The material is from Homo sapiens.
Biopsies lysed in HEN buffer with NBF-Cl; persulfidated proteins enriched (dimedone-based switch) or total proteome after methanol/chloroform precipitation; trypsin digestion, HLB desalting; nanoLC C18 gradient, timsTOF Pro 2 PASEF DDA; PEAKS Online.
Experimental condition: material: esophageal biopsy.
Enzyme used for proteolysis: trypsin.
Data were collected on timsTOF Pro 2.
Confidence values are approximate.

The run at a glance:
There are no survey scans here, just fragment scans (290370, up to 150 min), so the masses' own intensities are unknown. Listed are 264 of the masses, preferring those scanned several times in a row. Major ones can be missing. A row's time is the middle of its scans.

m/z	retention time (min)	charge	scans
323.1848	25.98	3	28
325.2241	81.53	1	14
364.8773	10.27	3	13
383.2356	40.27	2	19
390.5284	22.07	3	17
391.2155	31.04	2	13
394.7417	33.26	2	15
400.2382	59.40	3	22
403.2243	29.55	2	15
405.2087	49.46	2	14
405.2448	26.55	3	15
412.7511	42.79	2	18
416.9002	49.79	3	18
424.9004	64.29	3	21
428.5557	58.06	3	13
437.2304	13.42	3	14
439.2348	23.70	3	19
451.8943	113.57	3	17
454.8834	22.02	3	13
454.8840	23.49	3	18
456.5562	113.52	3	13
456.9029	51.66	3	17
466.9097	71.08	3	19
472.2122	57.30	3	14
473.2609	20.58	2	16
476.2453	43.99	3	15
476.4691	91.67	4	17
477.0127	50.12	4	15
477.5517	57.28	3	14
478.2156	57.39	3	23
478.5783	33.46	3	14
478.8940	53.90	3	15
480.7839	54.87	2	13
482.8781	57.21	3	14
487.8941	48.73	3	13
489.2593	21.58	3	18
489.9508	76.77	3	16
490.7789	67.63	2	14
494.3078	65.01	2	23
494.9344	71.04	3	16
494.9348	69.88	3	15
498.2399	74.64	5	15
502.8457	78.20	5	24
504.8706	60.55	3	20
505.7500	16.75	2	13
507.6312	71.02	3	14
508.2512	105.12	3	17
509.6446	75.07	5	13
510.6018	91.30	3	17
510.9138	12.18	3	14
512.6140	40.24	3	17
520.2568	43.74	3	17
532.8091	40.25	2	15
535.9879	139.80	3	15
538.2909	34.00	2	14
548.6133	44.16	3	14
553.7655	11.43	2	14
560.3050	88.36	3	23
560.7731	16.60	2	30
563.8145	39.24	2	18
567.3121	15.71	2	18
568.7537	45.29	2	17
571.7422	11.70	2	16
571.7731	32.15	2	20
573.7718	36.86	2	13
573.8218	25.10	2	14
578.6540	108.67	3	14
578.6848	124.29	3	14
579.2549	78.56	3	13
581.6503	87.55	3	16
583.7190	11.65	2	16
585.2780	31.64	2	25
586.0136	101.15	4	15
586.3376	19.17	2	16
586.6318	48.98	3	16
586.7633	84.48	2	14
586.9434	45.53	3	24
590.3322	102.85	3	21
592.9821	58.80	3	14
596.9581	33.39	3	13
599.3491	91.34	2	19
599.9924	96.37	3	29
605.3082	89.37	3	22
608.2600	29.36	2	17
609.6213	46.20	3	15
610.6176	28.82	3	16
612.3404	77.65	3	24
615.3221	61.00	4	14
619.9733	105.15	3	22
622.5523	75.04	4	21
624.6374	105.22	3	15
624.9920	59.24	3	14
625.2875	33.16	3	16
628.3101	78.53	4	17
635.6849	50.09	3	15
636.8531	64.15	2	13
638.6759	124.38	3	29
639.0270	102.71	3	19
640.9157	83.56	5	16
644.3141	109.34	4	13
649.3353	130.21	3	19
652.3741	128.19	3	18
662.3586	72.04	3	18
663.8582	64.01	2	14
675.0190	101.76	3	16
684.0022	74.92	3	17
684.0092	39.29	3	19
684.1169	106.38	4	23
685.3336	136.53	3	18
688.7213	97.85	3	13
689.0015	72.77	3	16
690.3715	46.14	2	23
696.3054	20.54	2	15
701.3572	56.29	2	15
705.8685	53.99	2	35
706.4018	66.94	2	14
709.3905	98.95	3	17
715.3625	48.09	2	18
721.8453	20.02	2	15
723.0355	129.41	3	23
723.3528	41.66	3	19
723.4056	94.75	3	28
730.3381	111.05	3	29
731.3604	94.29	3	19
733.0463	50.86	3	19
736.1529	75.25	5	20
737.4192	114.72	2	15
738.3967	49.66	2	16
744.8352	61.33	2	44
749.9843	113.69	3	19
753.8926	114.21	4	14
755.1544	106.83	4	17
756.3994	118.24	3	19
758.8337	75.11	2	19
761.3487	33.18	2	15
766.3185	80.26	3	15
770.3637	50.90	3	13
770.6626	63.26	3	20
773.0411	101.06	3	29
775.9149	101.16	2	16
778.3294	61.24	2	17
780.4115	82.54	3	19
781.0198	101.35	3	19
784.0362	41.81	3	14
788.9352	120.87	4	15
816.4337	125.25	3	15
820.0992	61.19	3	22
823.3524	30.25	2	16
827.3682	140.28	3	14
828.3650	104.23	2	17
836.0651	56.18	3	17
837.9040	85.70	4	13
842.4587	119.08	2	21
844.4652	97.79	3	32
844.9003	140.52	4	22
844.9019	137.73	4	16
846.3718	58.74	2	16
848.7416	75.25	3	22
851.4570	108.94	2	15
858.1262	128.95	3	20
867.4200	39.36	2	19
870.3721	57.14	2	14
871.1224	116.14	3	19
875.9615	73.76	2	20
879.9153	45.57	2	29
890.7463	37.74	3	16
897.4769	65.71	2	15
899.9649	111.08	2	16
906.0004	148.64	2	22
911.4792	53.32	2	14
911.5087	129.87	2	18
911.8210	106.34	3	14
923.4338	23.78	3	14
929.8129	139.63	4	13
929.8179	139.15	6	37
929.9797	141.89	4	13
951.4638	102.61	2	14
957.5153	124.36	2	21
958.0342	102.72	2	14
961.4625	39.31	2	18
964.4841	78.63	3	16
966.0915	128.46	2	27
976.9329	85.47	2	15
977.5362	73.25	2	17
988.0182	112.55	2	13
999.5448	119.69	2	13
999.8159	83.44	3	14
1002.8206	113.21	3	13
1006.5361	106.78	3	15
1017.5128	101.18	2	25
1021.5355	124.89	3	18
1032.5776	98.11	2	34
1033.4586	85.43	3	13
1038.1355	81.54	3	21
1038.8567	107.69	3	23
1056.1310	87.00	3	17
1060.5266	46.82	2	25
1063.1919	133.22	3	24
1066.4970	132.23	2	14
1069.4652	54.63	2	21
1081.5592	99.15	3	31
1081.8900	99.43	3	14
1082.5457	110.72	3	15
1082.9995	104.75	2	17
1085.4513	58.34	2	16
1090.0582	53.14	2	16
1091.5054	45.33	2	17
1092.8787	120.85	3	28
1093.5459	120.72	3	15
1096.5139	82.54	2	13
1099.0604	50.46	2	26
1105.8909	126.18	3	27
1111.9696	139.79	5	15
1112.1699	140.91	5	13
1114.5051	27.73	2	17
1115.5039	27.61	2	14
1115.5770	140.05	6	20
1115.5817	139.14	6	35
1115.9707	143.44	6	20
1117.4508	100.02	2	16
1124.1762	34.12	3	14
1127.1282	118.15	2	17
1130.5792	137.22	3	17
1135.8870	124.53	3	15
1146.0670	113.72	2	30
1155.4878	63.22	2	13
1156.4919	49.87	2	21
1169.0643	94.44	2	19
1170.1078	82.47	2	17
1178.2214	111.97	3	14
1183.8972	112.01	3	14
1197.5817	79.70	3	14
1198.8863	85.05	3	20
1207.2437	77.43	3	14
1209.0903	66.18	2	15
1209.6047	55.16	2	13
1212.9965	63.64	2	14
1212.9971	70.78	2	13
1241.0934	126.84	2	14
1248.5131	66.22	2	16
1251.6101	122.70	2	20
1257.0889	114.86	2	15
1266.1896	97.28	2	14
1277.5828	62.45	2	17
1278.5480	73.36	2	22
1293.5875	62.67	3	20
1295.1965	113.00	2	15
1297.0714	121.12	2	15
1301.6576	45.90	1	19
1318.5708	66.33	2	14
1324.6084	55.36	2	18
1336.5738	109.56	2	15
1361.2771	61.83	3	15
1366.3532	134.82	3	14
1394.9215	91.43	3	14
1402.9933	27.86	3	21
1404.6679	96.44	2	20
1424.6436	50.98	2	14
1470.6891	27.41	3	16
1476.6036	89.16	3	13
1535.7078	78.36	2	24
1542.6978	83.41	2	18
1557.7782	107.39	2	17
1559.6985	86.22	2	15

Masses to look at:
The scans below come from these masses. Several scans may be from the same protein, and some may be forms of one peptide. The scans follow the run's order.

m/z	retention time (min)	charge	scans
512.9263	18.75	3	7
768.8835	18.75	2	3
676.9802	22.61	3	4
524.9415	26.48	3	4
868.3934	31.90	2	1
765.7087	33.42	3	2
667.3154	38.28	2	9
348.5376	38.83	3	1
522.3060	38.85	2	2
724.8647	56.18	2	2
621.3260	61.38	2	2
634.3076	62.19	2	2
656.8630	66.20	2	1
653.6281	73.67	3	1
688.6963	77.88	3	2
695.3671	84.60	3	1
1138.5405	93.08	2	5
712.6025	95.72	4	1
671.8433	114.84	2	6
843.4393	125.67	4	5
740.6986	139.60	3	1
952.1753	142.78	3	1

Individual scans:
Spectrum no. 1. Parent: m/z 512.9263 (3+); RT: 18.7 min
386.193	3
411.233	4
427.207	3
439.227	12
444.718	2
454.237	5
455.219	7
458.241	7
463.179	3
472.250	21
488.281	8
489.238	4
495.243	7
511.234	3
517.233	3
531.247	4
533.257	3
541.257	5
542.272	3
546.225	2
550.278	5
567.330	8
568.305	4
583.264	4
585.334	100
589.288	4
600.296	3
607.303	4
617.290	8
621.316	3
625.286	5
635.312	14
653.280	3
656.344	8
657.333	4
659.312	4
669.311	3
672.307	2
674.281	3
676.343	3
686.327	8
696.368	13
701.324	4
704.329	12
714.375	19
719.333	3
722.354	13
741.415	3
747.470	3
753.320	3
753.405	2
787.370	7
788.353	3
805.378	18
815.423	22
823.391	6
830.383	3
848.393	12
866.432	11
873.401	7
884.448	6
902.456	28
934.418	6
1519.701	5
ID: NKQTYSTEPNNLK
Est. probability: 0.99
Other possibilities: none close
From: Large ribosomal subunit protein eL28 (RPL28, P46779)
Peak identities:
585.33 y5
902.46 y8
815.42 y7
472.25 b4
714.38 y6
805.38 b7-H2O
635.31 b5
696.37 y6-H2O
704.33 b6-H2O
439.23 int(PNNL)
488.28 y4
455.22 b4-NH3
823.39 b7
884.45 y8-H2O
934.42 b8-H2O
454.24 b4-H2O
568.31 y5-NH3
533.26 y9++

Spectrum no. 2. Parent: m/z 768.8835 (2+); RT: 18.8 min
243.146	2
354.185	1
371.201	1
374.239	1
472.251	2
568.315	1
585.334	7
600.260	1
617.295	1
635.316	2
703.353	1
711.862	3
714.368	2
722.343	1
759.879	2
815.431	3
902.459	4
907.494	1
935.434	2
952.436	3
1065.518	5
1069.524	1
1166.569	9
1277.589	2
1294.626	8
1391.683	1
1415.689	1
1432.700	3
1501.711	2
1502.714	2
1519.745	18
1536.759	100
Same neutral mass as scan 1, in a different charge state and at about the same time. Shared peaks include scan 1's b4, b5, y5, y6, y7 and y8.
ID: NKQTYSTEPNNLK
Est. probability: 0.99
Other possibilities: none close
From: Large ribosomal subunit protein eL28 (RPL28, P46779)
Peak identities:
1536.76 precursor
1166.57 y10
1294.63 y11
585.33 y5
1065.52 y9
902.46 y8
711.86 y12++
815.43 y7
952.44 b8
759.88 precursor-H2O++
472.25 b4
243.15 b2
1277.59 b11
635.32 b5
714.37 y6
374.24 y3
617.30 b5-H2O
722.34 b6
371.20 b3
568.32 y5-NH3
703.35 y12-NH3++

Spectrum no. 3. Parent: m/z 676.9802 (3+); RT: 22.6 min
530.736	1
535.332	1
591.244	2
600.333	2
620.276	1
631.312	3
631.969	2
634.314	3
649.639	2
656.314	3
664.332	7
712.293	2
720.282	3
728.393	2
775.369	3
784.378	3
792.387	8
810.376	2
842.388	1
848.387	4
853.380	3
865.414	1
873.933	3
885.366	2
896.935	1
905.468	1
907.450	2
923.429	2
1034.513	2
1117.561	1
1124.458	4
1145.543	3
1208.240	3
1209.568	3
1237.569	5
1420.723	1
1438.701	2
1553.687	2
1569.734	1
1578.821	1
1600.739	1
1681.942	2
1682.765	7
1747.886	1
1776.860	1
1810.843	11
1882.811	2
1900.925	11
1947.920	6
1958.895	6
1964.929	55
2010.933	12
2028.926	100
ID: AM(ox)KDEEKM(diox)ELQEMQLK
Est. probability: 0.25
Other possibilities: AM(ox)KDEEKMELQEM(diox)QLK [0.05]; AM(ox)KDEEKMEIQEM(diox)QLK [0.05]
From: Tropomyosin alpha-4 chain (TPM4, P67936) (or a close relative), if the peptide is right
Peak identities for the first candidate:
2028.93 precursor
1810.84 y14
1682.77 y13
848.39 b7
775.37 y12-H2O++
631.31 y5-NH3
784.38 y12++
720.28 b6
1438.70 y11
1882.81 b15
591.24 b5
885.37 b14++
896.94 y14-H2O++

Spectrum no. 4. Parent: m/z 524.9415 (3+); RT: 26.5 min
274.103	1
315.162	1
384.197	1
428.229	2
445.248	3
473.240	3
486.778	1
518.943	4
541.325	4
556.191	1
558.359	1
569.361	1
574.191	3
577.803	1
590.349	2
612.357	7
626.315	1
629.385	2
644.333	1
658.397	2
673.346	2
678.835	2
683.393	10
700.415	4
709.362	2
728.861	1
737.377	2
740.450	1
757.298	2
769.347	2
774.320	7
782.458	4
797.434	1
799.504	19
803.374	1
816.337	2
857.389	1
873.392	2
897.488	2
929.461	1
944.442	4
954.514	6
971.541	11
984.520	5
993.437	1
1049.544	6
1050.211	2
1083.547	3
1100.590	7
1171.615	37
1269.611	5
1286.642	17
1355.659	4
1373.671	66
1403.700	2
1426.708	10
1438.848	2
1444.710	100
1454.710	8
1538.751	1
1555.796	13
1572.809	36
ID: KASDAEGDVAALNRR
Est. probability: 0.99
Other possibilities: none close
From: a variant or close relative of Tropomyosin alpha-4 chain (TPM4, P67936)
Peak identities:
1444.71 y14
1373.67 y13
1171.62 y11
1572.81 precursor
799.50 y7
1286.64 y12
971.54 y9
683.39 y6-NH3
1426.71 y14-H2O
1100.59 y10
612.36 y5-NH3
774.32 b8
954.51 y9-NH3
1269.61 y12-NH3
541.33 y4-NH3
1355.66 y13-H2O
782.46 y7-NH3
518.94 precursor-H2O+++
700.42 y6
944.44 b10
473.24 b5
1083.55 y10-NH3
757.30 b8-NH3
897.49 y8-NH3
873.39 b9
428.23 y3-NH3
678.84 y13-NH3++
629.39 y5
577.80 y11-NH3++
274.10 int(ASD)

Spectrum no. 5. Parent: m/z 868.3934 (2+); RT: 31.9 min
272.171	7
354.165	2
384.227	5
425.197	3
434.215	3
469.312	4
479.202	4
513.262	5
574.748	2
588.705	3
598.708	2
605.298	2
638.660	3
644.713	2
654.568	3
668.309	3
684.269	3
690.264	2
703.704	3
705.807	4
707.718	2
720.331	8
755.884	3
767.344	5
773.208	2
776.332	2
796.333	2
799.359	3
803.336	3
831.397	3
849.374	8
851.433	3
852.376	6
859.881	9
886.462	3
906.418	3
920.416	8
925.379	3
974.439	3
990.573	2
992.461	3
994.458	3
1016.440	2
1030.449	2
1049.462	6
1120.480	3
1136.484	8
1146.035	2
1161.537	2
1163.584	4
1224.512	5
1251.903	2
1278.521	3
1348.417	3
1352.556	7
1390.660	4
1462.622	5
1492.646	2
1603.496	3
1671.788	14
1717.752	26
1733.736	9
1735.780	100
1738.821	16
ID: LAAQESSEAEDM(ox)SVPR
Est. probability: 0.99
Other possibilities: none close
From: WASH complex subunit 2C (WASHC2C, Q9Y4E1)
Peak identities:
1735.78 precursor
859.88 precursor-NH3++
849.37 y7
720.33 y6
1136.48 y10
920.42 y8
272.17 y2
1352.56 y12
1049.46 y9
513.26 b5
1462.62 y13-H2O
384.23 b4
803.34 y15-NH3++
1278.52 b12
799.36 b8-NH3
1016.44 b10
776.33 y14++
605.30 y5

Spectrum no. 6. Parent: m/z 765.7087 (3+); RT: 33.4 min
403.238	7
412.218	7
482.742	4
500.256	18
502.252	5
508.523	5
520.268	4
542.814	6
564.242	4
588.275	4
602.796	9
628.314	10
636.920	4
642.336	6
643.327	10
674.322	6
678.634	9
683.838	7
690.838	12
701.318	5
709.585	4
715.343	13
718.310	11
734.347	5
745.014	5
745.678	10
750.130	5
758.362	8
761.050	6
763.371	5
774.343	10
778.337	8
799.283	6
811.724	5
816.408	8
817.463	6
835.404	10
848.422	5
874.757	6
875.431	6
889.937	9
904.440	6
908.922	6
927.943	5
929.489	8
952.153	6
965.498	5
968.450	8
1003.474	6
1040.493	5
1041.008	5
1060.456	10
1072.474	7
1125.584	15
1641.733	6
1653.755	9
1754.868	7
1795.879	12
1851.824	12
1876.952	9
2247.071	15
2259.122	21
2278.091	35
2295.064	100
ID: SKPVETPPEQN(deam)GTLTSQPNNR
Est. probability: 0.85
Other possibilities: none close
From: Synaptosomal-associated protein 29 (SNAP29, O95721)
Peak identities:
500.26 y4
715.34 y6
1795.88 b17
628.31 y5
889.94 b17-NH3++
1653.76 y15
929.49 y8
816.41 y7
683.84 b13++
642.34 b6
965.50 b9
1040.49 y19++

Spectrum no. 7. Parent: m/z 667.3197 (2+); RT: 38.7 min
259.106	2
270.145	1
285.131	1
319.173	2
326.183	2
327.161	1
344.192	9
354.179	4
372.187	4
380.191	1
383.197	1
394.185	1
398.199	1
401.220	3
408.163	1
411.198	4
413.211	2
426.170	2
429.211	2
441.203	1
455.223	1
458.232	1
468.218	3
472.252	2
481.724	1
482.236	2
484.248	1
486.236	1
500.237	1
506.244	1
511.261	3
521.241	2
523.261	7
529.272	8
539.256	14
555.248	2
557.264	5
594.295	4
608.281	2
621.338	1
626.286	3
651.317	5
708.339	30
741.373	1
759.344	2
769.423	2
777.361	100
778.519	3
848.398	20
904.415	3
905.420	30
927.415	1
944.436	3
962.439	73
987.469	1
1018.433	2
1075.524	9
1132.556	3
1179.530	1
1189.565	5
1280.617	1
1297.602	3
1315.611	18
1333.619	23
ID: NSGLGENETLSGR
Est. probability: 0.70
Other possibilities: none close
From: Stabilin-2 (STAB2, Q8WWQ8), if the peptide is right
Peak identities:
962.44 y9
905.42 y8
344.19 a4
1075.52 y10
529.27 y10-H2O++
372.19 b4
411.20 b5-H2O
354.18 b4-H2O
944.44 y9-H2O
1132.56 y11
259.11 b3
429.21 b5
319.17 y3
481.72 y9++
380.19 y7-NH3++

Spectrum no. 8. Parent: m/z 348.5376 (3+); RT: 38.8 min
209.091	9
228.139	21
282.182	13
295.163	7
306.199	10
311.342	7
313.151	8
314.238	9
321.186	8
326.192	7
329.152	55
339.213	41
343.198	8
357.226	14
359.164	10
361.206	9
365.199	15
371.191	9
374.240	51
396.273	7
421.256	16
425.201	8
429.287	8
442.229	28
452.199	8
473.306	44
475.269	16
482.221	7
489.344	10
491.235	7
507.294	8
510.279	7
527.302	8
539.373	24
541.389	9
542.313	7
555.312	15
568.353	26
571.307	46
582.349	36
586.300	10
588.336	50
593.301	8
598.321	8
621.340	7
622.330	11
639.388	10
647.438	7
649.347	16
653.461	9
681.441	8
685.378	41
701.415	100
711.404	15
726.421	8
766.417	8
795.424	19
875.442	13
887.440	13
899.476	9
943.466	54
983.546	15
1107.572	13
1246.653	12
ID: VDKLDVNIK
Est. probability: 0.90
Other possibilities: none close
From: Synaptosomal-associated protein 29 (SNAP29, O95721)
Peak identities:
701.42 y6
374.24 y3
588.34 y5
571.31 b5
473.31 y4
442.23 int(LDVN)
766.42 b7-H2O
343.20 b3

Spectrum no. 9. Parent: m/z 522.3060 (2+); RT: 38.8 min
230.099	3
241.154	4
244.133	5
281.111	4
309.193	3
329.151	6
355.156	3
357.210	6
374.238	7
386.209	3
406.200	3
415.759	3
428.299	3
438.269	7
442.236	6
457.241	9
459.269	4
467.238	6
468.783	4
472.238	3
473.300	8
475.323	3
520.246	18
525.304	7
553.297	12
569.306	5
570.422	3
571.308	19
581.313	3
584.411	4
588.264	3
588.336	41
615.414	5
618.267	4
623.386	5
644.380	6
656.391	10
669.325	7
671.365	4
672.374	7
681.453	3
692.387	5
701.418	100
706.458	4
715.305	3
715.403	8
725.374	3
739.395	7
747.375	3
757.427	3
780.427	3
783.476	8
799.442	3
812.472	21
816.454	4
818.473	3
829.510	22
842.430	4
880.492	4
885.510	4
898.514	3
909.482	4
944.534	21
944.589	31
Same neutral mass as scan 8, at another charge and at about the same time. The peaks in common include that scan's b5, y3, y4, y5 and y6.
ID: VDKLDVNIK
Est. probability: 0.99
Other possibilities: none close
From: Synaptosomal-associated protein 29 (SNAP29, O95721)
Peak identities:
701.42 y6
588.34 y5
829.51 y7
812.47 y7-NH3
944.53 y8
571.31 b5
553.30 b5-H2O
473.30 y4
438.27 b4-H2O
374.24 y3
357.21 y3-NH3
472.24 int(DKLD)

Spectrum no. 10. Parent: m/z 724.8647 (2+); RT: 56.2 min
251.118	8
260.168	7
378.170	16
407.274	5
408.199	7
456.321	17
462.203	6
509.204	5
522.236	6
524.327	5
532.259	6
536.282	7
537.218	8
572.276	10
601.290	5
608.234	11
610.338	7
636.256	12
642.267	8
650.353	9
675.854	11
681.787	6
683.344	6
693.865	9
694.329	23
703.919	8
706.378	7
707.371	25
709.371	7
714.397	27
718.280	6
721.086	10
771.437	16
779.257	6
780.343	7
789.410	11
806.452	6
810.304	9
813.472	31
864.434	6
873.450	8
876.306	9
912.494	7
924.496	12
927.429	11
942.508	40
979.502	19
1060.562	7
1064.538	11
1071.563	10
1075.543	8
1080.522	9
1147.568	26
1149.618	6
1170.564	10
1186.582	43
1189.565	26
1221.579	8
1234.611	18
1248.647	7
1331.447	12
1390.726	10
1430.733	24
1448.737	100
ID: VYDEEVEEPVLK
Est. probability: 0.99
Other possibilities: none close
From: WASH complex subunit 2C (WASHC2C, Q9Y4E1) (or a close relative)
Peak identities:
1186.58 y10
942.51 y8
813.47 y7
714.40 y6
456.32 y4
378.17 b3
924.50 y8-H2O
636.26 b5
1071.56 y9
536.28 y9++

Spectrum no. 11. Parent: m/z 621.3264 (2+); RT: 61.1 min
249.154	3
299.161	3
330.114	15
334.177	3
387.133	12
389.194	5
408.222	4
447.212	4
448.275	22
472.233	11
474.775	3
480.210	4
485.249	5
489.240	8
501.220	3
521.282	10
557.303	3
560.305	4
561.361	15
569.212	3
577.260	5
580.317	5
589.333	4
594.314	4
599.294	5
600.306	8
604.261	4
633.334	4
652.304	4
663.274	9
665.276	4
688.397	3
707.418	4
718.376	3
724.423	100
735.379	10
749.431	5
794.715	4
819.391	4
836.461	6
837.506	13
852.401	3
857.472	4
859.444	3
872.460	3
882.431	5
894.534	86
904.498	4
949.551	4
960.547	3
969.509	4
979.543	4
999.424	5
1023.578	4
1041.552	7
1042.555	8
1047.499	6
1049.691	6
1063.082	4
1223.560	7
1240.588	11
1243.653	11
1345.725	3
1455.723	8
ID: EAM(ox)GIYISTLK
Est. probability: 0.99
Other possibilities: none close
From: Activator of 90 kDa heat shock protein ATPase homolog 1 (AHSA1, O95433)
Peak identities:
724.42 y6
894.53 y8
448.28 y4
330.11 b3-H2O
561.36 y5
837.51 y7
387.13 b4-H2O
521.28 y9++
663.27 b6-H2O
1042.56 y9 isotope
1041.55 y9
334.18 int(GIY)

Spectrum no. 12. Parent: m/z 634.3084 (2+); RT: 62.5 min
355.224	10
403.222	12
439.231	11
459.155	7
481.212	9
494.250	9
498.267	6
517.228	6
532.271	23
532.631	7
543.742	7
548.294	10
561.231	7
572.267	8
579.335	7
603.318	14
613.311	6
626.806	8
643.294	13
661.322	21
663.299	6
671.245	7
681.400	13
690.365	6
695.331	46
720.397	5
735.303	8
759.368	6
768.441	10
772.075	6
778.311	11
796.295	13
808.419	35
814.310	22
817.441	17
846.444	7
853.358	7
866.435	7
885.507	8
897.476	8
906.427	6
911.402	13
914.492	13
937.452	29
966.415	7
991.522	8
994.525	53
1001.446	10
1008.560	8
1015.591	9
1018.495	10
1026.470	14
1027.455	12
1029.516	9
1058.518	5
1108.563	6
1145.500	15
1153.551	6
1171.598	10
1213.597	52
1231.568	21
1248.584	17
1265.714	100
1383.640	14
ID: IQLVEEELDR, carrying an aluminium ion in place of three protons (+23.958 Da) at an undetermined site
Est. probability: 0.40
Other possibilities: none close
From: Tropomyosin alpha-4 chain (TPM4, P67936) (or a close relative), if the peptide is right
Peak identities:
532.27 y4
814.31 y6
661.32 y5
1026.47 y8
796.30 y6-H2O
643.29 y5-H2O
403.22 y3

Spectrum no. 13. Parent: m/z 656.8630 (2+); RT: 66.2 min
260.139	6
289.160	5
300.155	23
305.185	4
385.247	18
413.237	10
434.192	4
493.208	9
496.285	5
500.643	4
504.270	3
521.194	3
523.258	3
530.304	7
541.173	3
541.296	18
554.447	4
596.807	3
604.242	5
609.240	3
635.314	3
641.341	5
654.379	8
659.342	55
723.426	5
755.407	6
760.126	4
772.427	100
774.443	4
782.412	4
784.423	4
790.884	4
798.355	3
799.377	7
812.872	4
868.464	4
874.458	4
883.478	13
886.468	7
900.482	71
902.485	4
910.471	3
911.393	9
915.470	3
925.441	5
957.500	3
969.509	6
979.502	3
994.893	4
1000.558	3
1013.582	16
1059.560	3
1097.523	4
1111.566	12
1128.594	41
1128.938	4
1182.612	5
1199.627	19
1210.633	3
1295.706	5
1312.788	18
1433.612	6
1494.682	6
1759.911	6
ID: LADIQIEQLNR
Est. probability: 0.99
Other possibilities: none close
From: Prefoldin subunit 1 (PFDN1, O60925)
Peak identities:
772.43 y6
900.48 y7
659.34 y5
1128.59 y9
300.16 b3
1199.63 y10
541.30 b5
1111.57 y9-NH3
413.24 b4
654.38 b6
530.30 y4
755.41 y6-NH3
1182.61 y10-NH3
641.34 y5-H2O
289.16 y2

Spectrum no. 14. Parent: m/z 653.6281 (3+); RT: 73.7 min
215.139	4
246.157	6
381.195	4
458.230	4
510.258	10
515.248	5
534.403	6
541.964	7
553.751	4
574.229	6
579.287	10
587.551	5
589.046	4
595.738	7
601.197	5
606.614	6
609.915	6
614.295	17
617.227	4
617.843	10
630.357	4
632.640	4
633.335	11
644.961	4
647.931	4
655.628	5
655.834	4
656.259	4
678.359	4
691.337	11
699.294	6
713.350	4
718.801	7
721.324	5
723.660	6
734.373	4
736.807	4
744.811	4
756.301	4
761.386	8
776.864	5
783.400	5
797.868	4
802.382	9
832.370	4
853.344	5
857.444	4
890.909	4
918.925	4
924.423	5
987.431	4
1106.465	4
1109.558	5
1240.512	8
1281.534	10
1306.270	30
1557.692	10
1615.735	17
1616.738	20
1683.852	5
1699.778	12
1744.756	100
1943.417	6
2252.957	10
ID: TLEDQDREFM(ox)VFADAR
Est. probability: 0.40
Other possibilities: none close
From: UDP-glucuronosyltransferase 1A7 (UGT1A7, Q9HAW7), if the peptide is right
Peak identities:
1744.76 y14
1616.74 y13 isotope
1615.74 y13
1281.53 b10
579.29 y5
246.16 y2
987.43 b8
215.14 b2
678.36 y6

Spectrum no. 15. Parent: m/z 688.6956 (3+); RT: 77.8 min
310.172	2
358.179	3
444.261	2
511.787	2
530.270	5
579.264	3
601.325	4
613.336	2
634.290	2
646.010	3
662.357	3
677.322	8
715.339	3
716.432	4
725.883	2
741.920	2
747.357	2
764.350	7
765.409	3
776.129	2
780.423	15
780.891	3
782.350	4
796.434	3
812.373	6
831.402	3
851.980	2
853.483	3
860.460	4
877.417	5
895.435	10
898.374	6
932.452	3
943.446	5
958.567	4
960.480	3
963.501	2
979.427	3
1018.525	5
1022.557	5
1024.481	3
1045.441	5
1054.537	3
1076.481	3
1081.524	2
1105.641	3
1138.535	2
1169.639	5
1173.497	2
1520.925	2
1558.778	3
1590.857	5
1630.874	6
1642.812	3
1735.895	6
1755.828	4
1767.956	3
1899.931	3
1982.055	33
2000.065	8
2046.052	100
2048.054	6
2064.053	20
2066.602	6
ID: EPAHLM(ox)SLFGGKPM(ox)IIYK
Est. probability: 0.35
Other possibilities: none close
From: Gelsolin (GSN, P06396), if the peptide is right
Peak identities:
2064.05 precursor
780.42 y6
895.44 b8
764.35 b7-H2O
530.27 b5-H2O
877.42 b8-H2O
1169.64 y10
1022.56 y9
782.35 b7
716.43 y6-CH4SO
958.57 y9-CH4SO
1024.48 b9-H2O
1105.64 y10-CH4SO
1899.93 b17-H2O
310.17 y2
1138.54 b11-H2O
511.79 y9++
1081.52 b10-H2O

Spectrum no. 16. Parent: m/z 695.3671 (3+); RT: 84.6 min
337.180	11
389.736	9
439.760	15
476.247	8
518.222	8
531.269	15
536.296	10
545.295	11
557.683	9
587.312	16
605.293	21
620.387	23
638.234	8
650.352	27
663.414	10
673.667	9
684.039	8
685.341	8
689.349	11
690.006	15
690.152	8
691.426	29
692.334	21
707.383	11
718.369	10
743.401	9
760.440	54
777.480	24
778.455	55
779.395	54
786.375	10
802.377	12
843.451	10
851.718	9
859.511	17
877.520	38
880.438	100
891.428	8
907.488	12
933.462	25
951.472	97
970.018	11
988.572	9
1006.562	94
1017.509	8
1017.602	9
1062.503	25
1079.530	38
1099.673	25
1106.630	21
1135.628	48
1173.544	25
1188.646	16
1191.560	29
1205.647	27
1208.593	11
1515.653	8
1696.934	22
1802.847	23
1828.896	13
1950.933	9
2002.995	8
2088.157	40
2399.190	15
ID: KAHVLAASVEQATQNFLEK
Est. probability: 0.90
Other possibilities: none close
From: Catenin alpha-2 (CTNNA2, P26232)
Peak identities:
1006.56 b10
778.46 b8
760.44 b8-H2O
877.52 b9
691.43 b7
1205.65 b12
650.35 y5
933.46 y8-NH3
620.39 b6
859.51 b9-H2O
1188.65 b12-NH3
531.27 y9-NH3++
970.02 y18-NH3++
389.74 b8++
988.57 b10-H2O

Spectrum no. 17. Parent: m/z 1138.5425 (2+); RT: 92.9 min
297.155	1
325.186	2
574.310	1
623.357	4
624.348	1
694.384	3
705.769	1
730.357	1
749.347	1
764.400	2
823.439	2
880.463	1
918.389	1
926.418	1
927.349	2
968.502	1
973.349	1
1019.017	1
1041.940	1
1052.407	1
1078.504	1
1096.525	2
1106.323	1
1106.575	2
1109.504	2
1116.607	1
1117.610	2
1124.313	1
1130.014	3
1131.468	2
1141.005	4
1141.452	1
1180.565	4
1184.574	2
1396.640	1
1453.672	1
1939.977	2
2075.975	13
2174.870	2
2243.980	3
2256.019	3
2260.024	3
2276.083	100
ID: no confident match

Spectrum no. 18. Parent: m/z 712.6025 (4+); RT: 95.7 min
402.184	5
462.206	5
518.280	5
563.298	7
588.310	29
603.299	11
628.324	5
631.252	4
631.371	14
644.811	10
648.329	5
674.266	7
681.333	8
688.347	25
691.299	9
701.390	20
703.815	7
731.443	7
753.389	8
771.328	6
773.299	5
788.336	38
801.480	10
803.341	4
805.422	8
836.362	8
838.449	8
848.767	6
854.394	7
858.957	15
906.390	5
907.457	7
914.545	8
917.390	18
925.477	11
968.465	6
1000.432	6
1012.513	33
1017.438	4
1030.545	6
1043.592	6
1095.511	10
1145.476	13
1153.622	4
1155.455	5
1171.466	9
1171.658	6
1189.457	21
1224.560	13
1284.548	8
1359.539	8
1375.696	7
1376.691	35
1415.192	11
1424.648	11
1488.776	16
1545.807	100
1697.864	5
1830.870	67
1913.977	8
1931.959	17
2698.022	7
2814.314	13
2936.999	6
ID: NW(kyn)RDPDQTDGLGLSYLSSHIANVER
Est. probability: 0.80
Other possibilities: none close
From: Gelsolin (GSN, P06396), if the peptide is right
Peak identities:
1545.81 y14
788.34 b6
1012.51 y9
588.31 y5
688.35 y12++
701.39 y6
1931.96 y18
1488.78 y13
925.48 y8
1171.47 b10-H2O
1913.98 y18-H2O
1284.55 b11-H2O
838.45 y7
563.30 y10++
907.46 y8-H2O
1375.70 y12
1697.86 y16-H2O
462.21 int(W(kyn)RD)
1017.44 b8

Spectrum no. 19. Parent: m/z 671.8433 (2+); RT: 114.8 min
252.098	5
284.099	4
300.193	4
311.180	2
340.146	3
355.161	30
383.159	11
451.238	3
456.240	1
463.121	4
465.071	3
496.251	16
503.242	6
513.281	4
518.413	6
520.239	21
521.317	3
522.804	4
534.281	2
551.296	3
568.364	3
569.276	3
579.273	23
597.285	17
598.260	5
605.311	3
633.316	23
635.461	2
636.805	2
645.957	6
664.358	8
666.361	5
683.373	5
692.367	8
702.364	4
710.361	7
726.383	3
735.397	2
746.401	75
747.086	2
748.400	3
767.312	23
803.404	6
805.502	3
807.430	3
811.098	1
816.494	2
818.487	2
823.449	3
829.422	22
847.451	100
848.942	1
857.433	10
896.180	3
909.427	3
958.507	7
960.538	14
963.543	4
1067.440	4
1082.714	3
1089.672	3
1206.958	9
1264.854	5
ID: (pyro)-EGDVLTLLESER
Est. probability: 0.40
Other possibilities: none close
From: Small ribosomal subunit protein eS28 (RPS28, P62857), if the peptide is right
Peak identities:
847.45 y7
746.40 y6
355.16 a4
633.32 y5
579.27 b6-H2O
520.24 y4
597.29 b6
960.54 y8
383.16 b4
692.37 b7-H2O
710.36 b7
823.45 b8

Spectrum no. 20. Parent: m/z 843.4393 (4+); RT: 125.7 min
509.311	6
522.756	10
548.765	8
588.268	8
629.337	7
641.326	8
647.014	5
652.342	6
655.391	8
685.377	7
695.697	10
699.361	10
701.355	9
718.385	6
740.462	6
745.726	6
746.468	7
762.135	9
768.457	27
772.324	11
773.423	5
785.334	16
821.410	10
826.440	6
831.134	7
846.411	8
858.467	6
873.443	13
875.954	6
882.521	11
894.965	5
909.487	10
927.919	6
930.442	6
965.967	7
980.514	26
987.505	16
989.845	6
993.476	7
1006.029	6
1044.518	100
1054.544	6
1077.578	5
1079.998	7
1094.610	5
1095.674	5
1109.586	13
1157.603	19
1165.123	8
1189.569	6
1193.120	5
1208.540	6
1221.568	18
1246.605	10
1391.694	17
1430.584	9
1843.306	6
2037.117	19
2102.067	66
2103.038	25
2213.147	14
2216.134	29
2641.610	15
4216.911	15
ID: none found

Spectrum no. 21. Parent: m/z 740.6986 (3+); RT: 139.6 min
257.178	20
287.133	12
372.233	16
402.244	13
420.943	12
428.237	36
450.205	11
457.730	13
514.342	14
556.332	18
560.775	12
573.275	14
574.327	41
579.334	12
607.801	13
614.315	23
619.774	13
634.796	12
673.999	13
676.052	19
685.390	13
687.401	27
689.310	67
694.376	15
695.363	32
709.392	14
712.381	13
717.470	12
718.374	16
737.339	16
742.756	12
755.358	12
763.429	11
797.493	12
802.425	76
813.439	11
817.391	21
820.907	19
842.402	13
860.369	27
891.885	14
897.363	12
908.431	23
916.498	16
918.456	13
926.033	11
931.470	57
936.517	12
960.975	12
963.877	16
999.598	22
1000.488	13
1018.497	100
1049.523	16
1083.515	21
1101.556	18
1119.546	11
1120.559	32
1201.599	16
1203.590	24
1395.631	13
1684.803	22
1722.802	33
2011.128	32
ID: GAGVTLNVLEM(ox)TSEDLENALK
Est. probability: 0.90
Other possibilities: none close
From: UDP-glucuronosyltransferase 1A7 (UGT1A7, Q9HAW7) (or a close relative)
Peak identities:
1018.50 y9
802.43 y7
689.31 y12-H2O++
931.47 y8
695.36 b8-NH3
687.40 y6
1101.56 b11
694.38 b8-H2O
1395.63 y12
1000.49 y9-H2O
457.73 y8-NH3++
936.52 b10-H2O
1119.55 y10

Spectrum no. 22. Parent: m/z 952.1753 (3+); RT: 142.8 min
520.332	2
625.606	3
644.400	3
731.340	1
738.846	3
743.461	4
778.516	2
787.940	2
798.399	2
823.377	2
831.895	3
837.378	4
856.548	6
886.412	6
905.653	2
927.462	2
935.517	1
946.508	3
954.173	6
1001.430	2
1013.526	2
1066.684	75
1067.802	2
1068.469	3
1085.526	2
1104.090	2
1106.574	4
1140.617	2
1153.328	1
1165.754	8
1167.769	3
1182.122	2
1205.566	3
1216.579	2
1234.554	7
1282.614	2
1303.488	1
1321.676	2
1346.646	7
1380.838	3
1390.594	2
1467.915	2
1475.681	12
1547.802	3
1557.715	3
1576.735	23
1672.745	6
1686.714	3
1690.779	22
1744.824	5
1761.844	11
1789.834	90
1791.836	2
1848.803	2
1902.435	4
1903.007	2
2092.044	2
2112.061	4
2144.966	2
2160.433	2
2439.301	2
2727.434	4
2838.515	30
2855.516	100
ID: unassigned

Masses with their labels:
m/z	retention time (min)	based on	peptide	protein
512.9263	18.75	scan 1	NKQTYSTEPNNLK	RPL28
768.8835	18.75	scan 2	NKQTYSTEPNNLK	RPL28
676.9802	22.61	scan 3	AM(ox)KDEEKM(diox)ELQEMQLK (only a guess)	TPM4 (or a close relative), if the peptide is right
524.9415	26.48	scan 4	KASDAEGDVAALNRR	a variant or close relative of TPM4
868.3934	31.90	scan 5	LAAQESSEAEDM(ox)SVPR	WASHC2C
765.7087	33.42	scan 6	SKPVETPPEQN(deam)GTLTSQPNNR	SNAP29
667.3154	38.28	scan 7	NSGLGENETLSGR (uncertain)	STAB2, if the peptide is right
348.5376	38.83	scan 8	VDKLDVNIK	SNAP29
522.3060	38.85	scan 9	VDKLDVNIK	SNAP29
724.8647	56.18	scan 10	VYDEEVEEPVLK	WASHC2C (or a close relative)
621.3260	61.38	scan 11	EAM(ox)GIYISTLK	AHSA1
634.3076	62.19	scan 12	IQLVEEELDR with an aluminium ion in place of three protons (+23.958 Da); the site is not settled (only a guess)	TPM4 (or a close relative), if the peptide is right
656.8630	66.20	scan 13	LADIQIEQLNR	PFDN1
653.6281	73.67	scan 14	TLEDQDREFM(ox)VFADAR (only a guess)	UGT1A7, if the peptide is right
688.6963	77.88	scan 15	EPAHLM(ox)SLFGGKPM(ox)IIYK (only a guess)	GSN, if the peptide is right
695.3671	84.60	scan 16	KAHVLAASVEQATQNFLEK	CTNNA2
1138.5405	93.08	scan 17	unknown	-
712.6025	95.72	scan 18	NW(kyn)RDPDQTDGLGLSYLSSHIANVER (uncertain)	GSN, if the peptide is right
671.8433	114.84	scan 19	(pyro)-EGDVLTLLESER (only a guess)	RPS28, if the peptide is right
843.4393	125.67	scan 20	unknown	-
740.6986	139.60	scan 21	GAGVTLNVLEM(ox)TSEDLENALK	UGT1A7 (or a close relative)
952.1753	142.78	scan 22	unknown	-

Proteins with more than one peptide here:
- Scans 5 and 10: 2 peptides of WASH complex subunit 2C (WASHC2C, Q9Y4E1). These scans cover residues 99-110 and 1048-1063 of its 1341 residues. 1 of the peptides could also come from a close relative.
- Scans 6, 8 and 9: 2 peptides of Synaptosomal-associated protein 29 (SNAP29, O95721). These scans cover residues 125-145 and 241-249 of its 258 residues.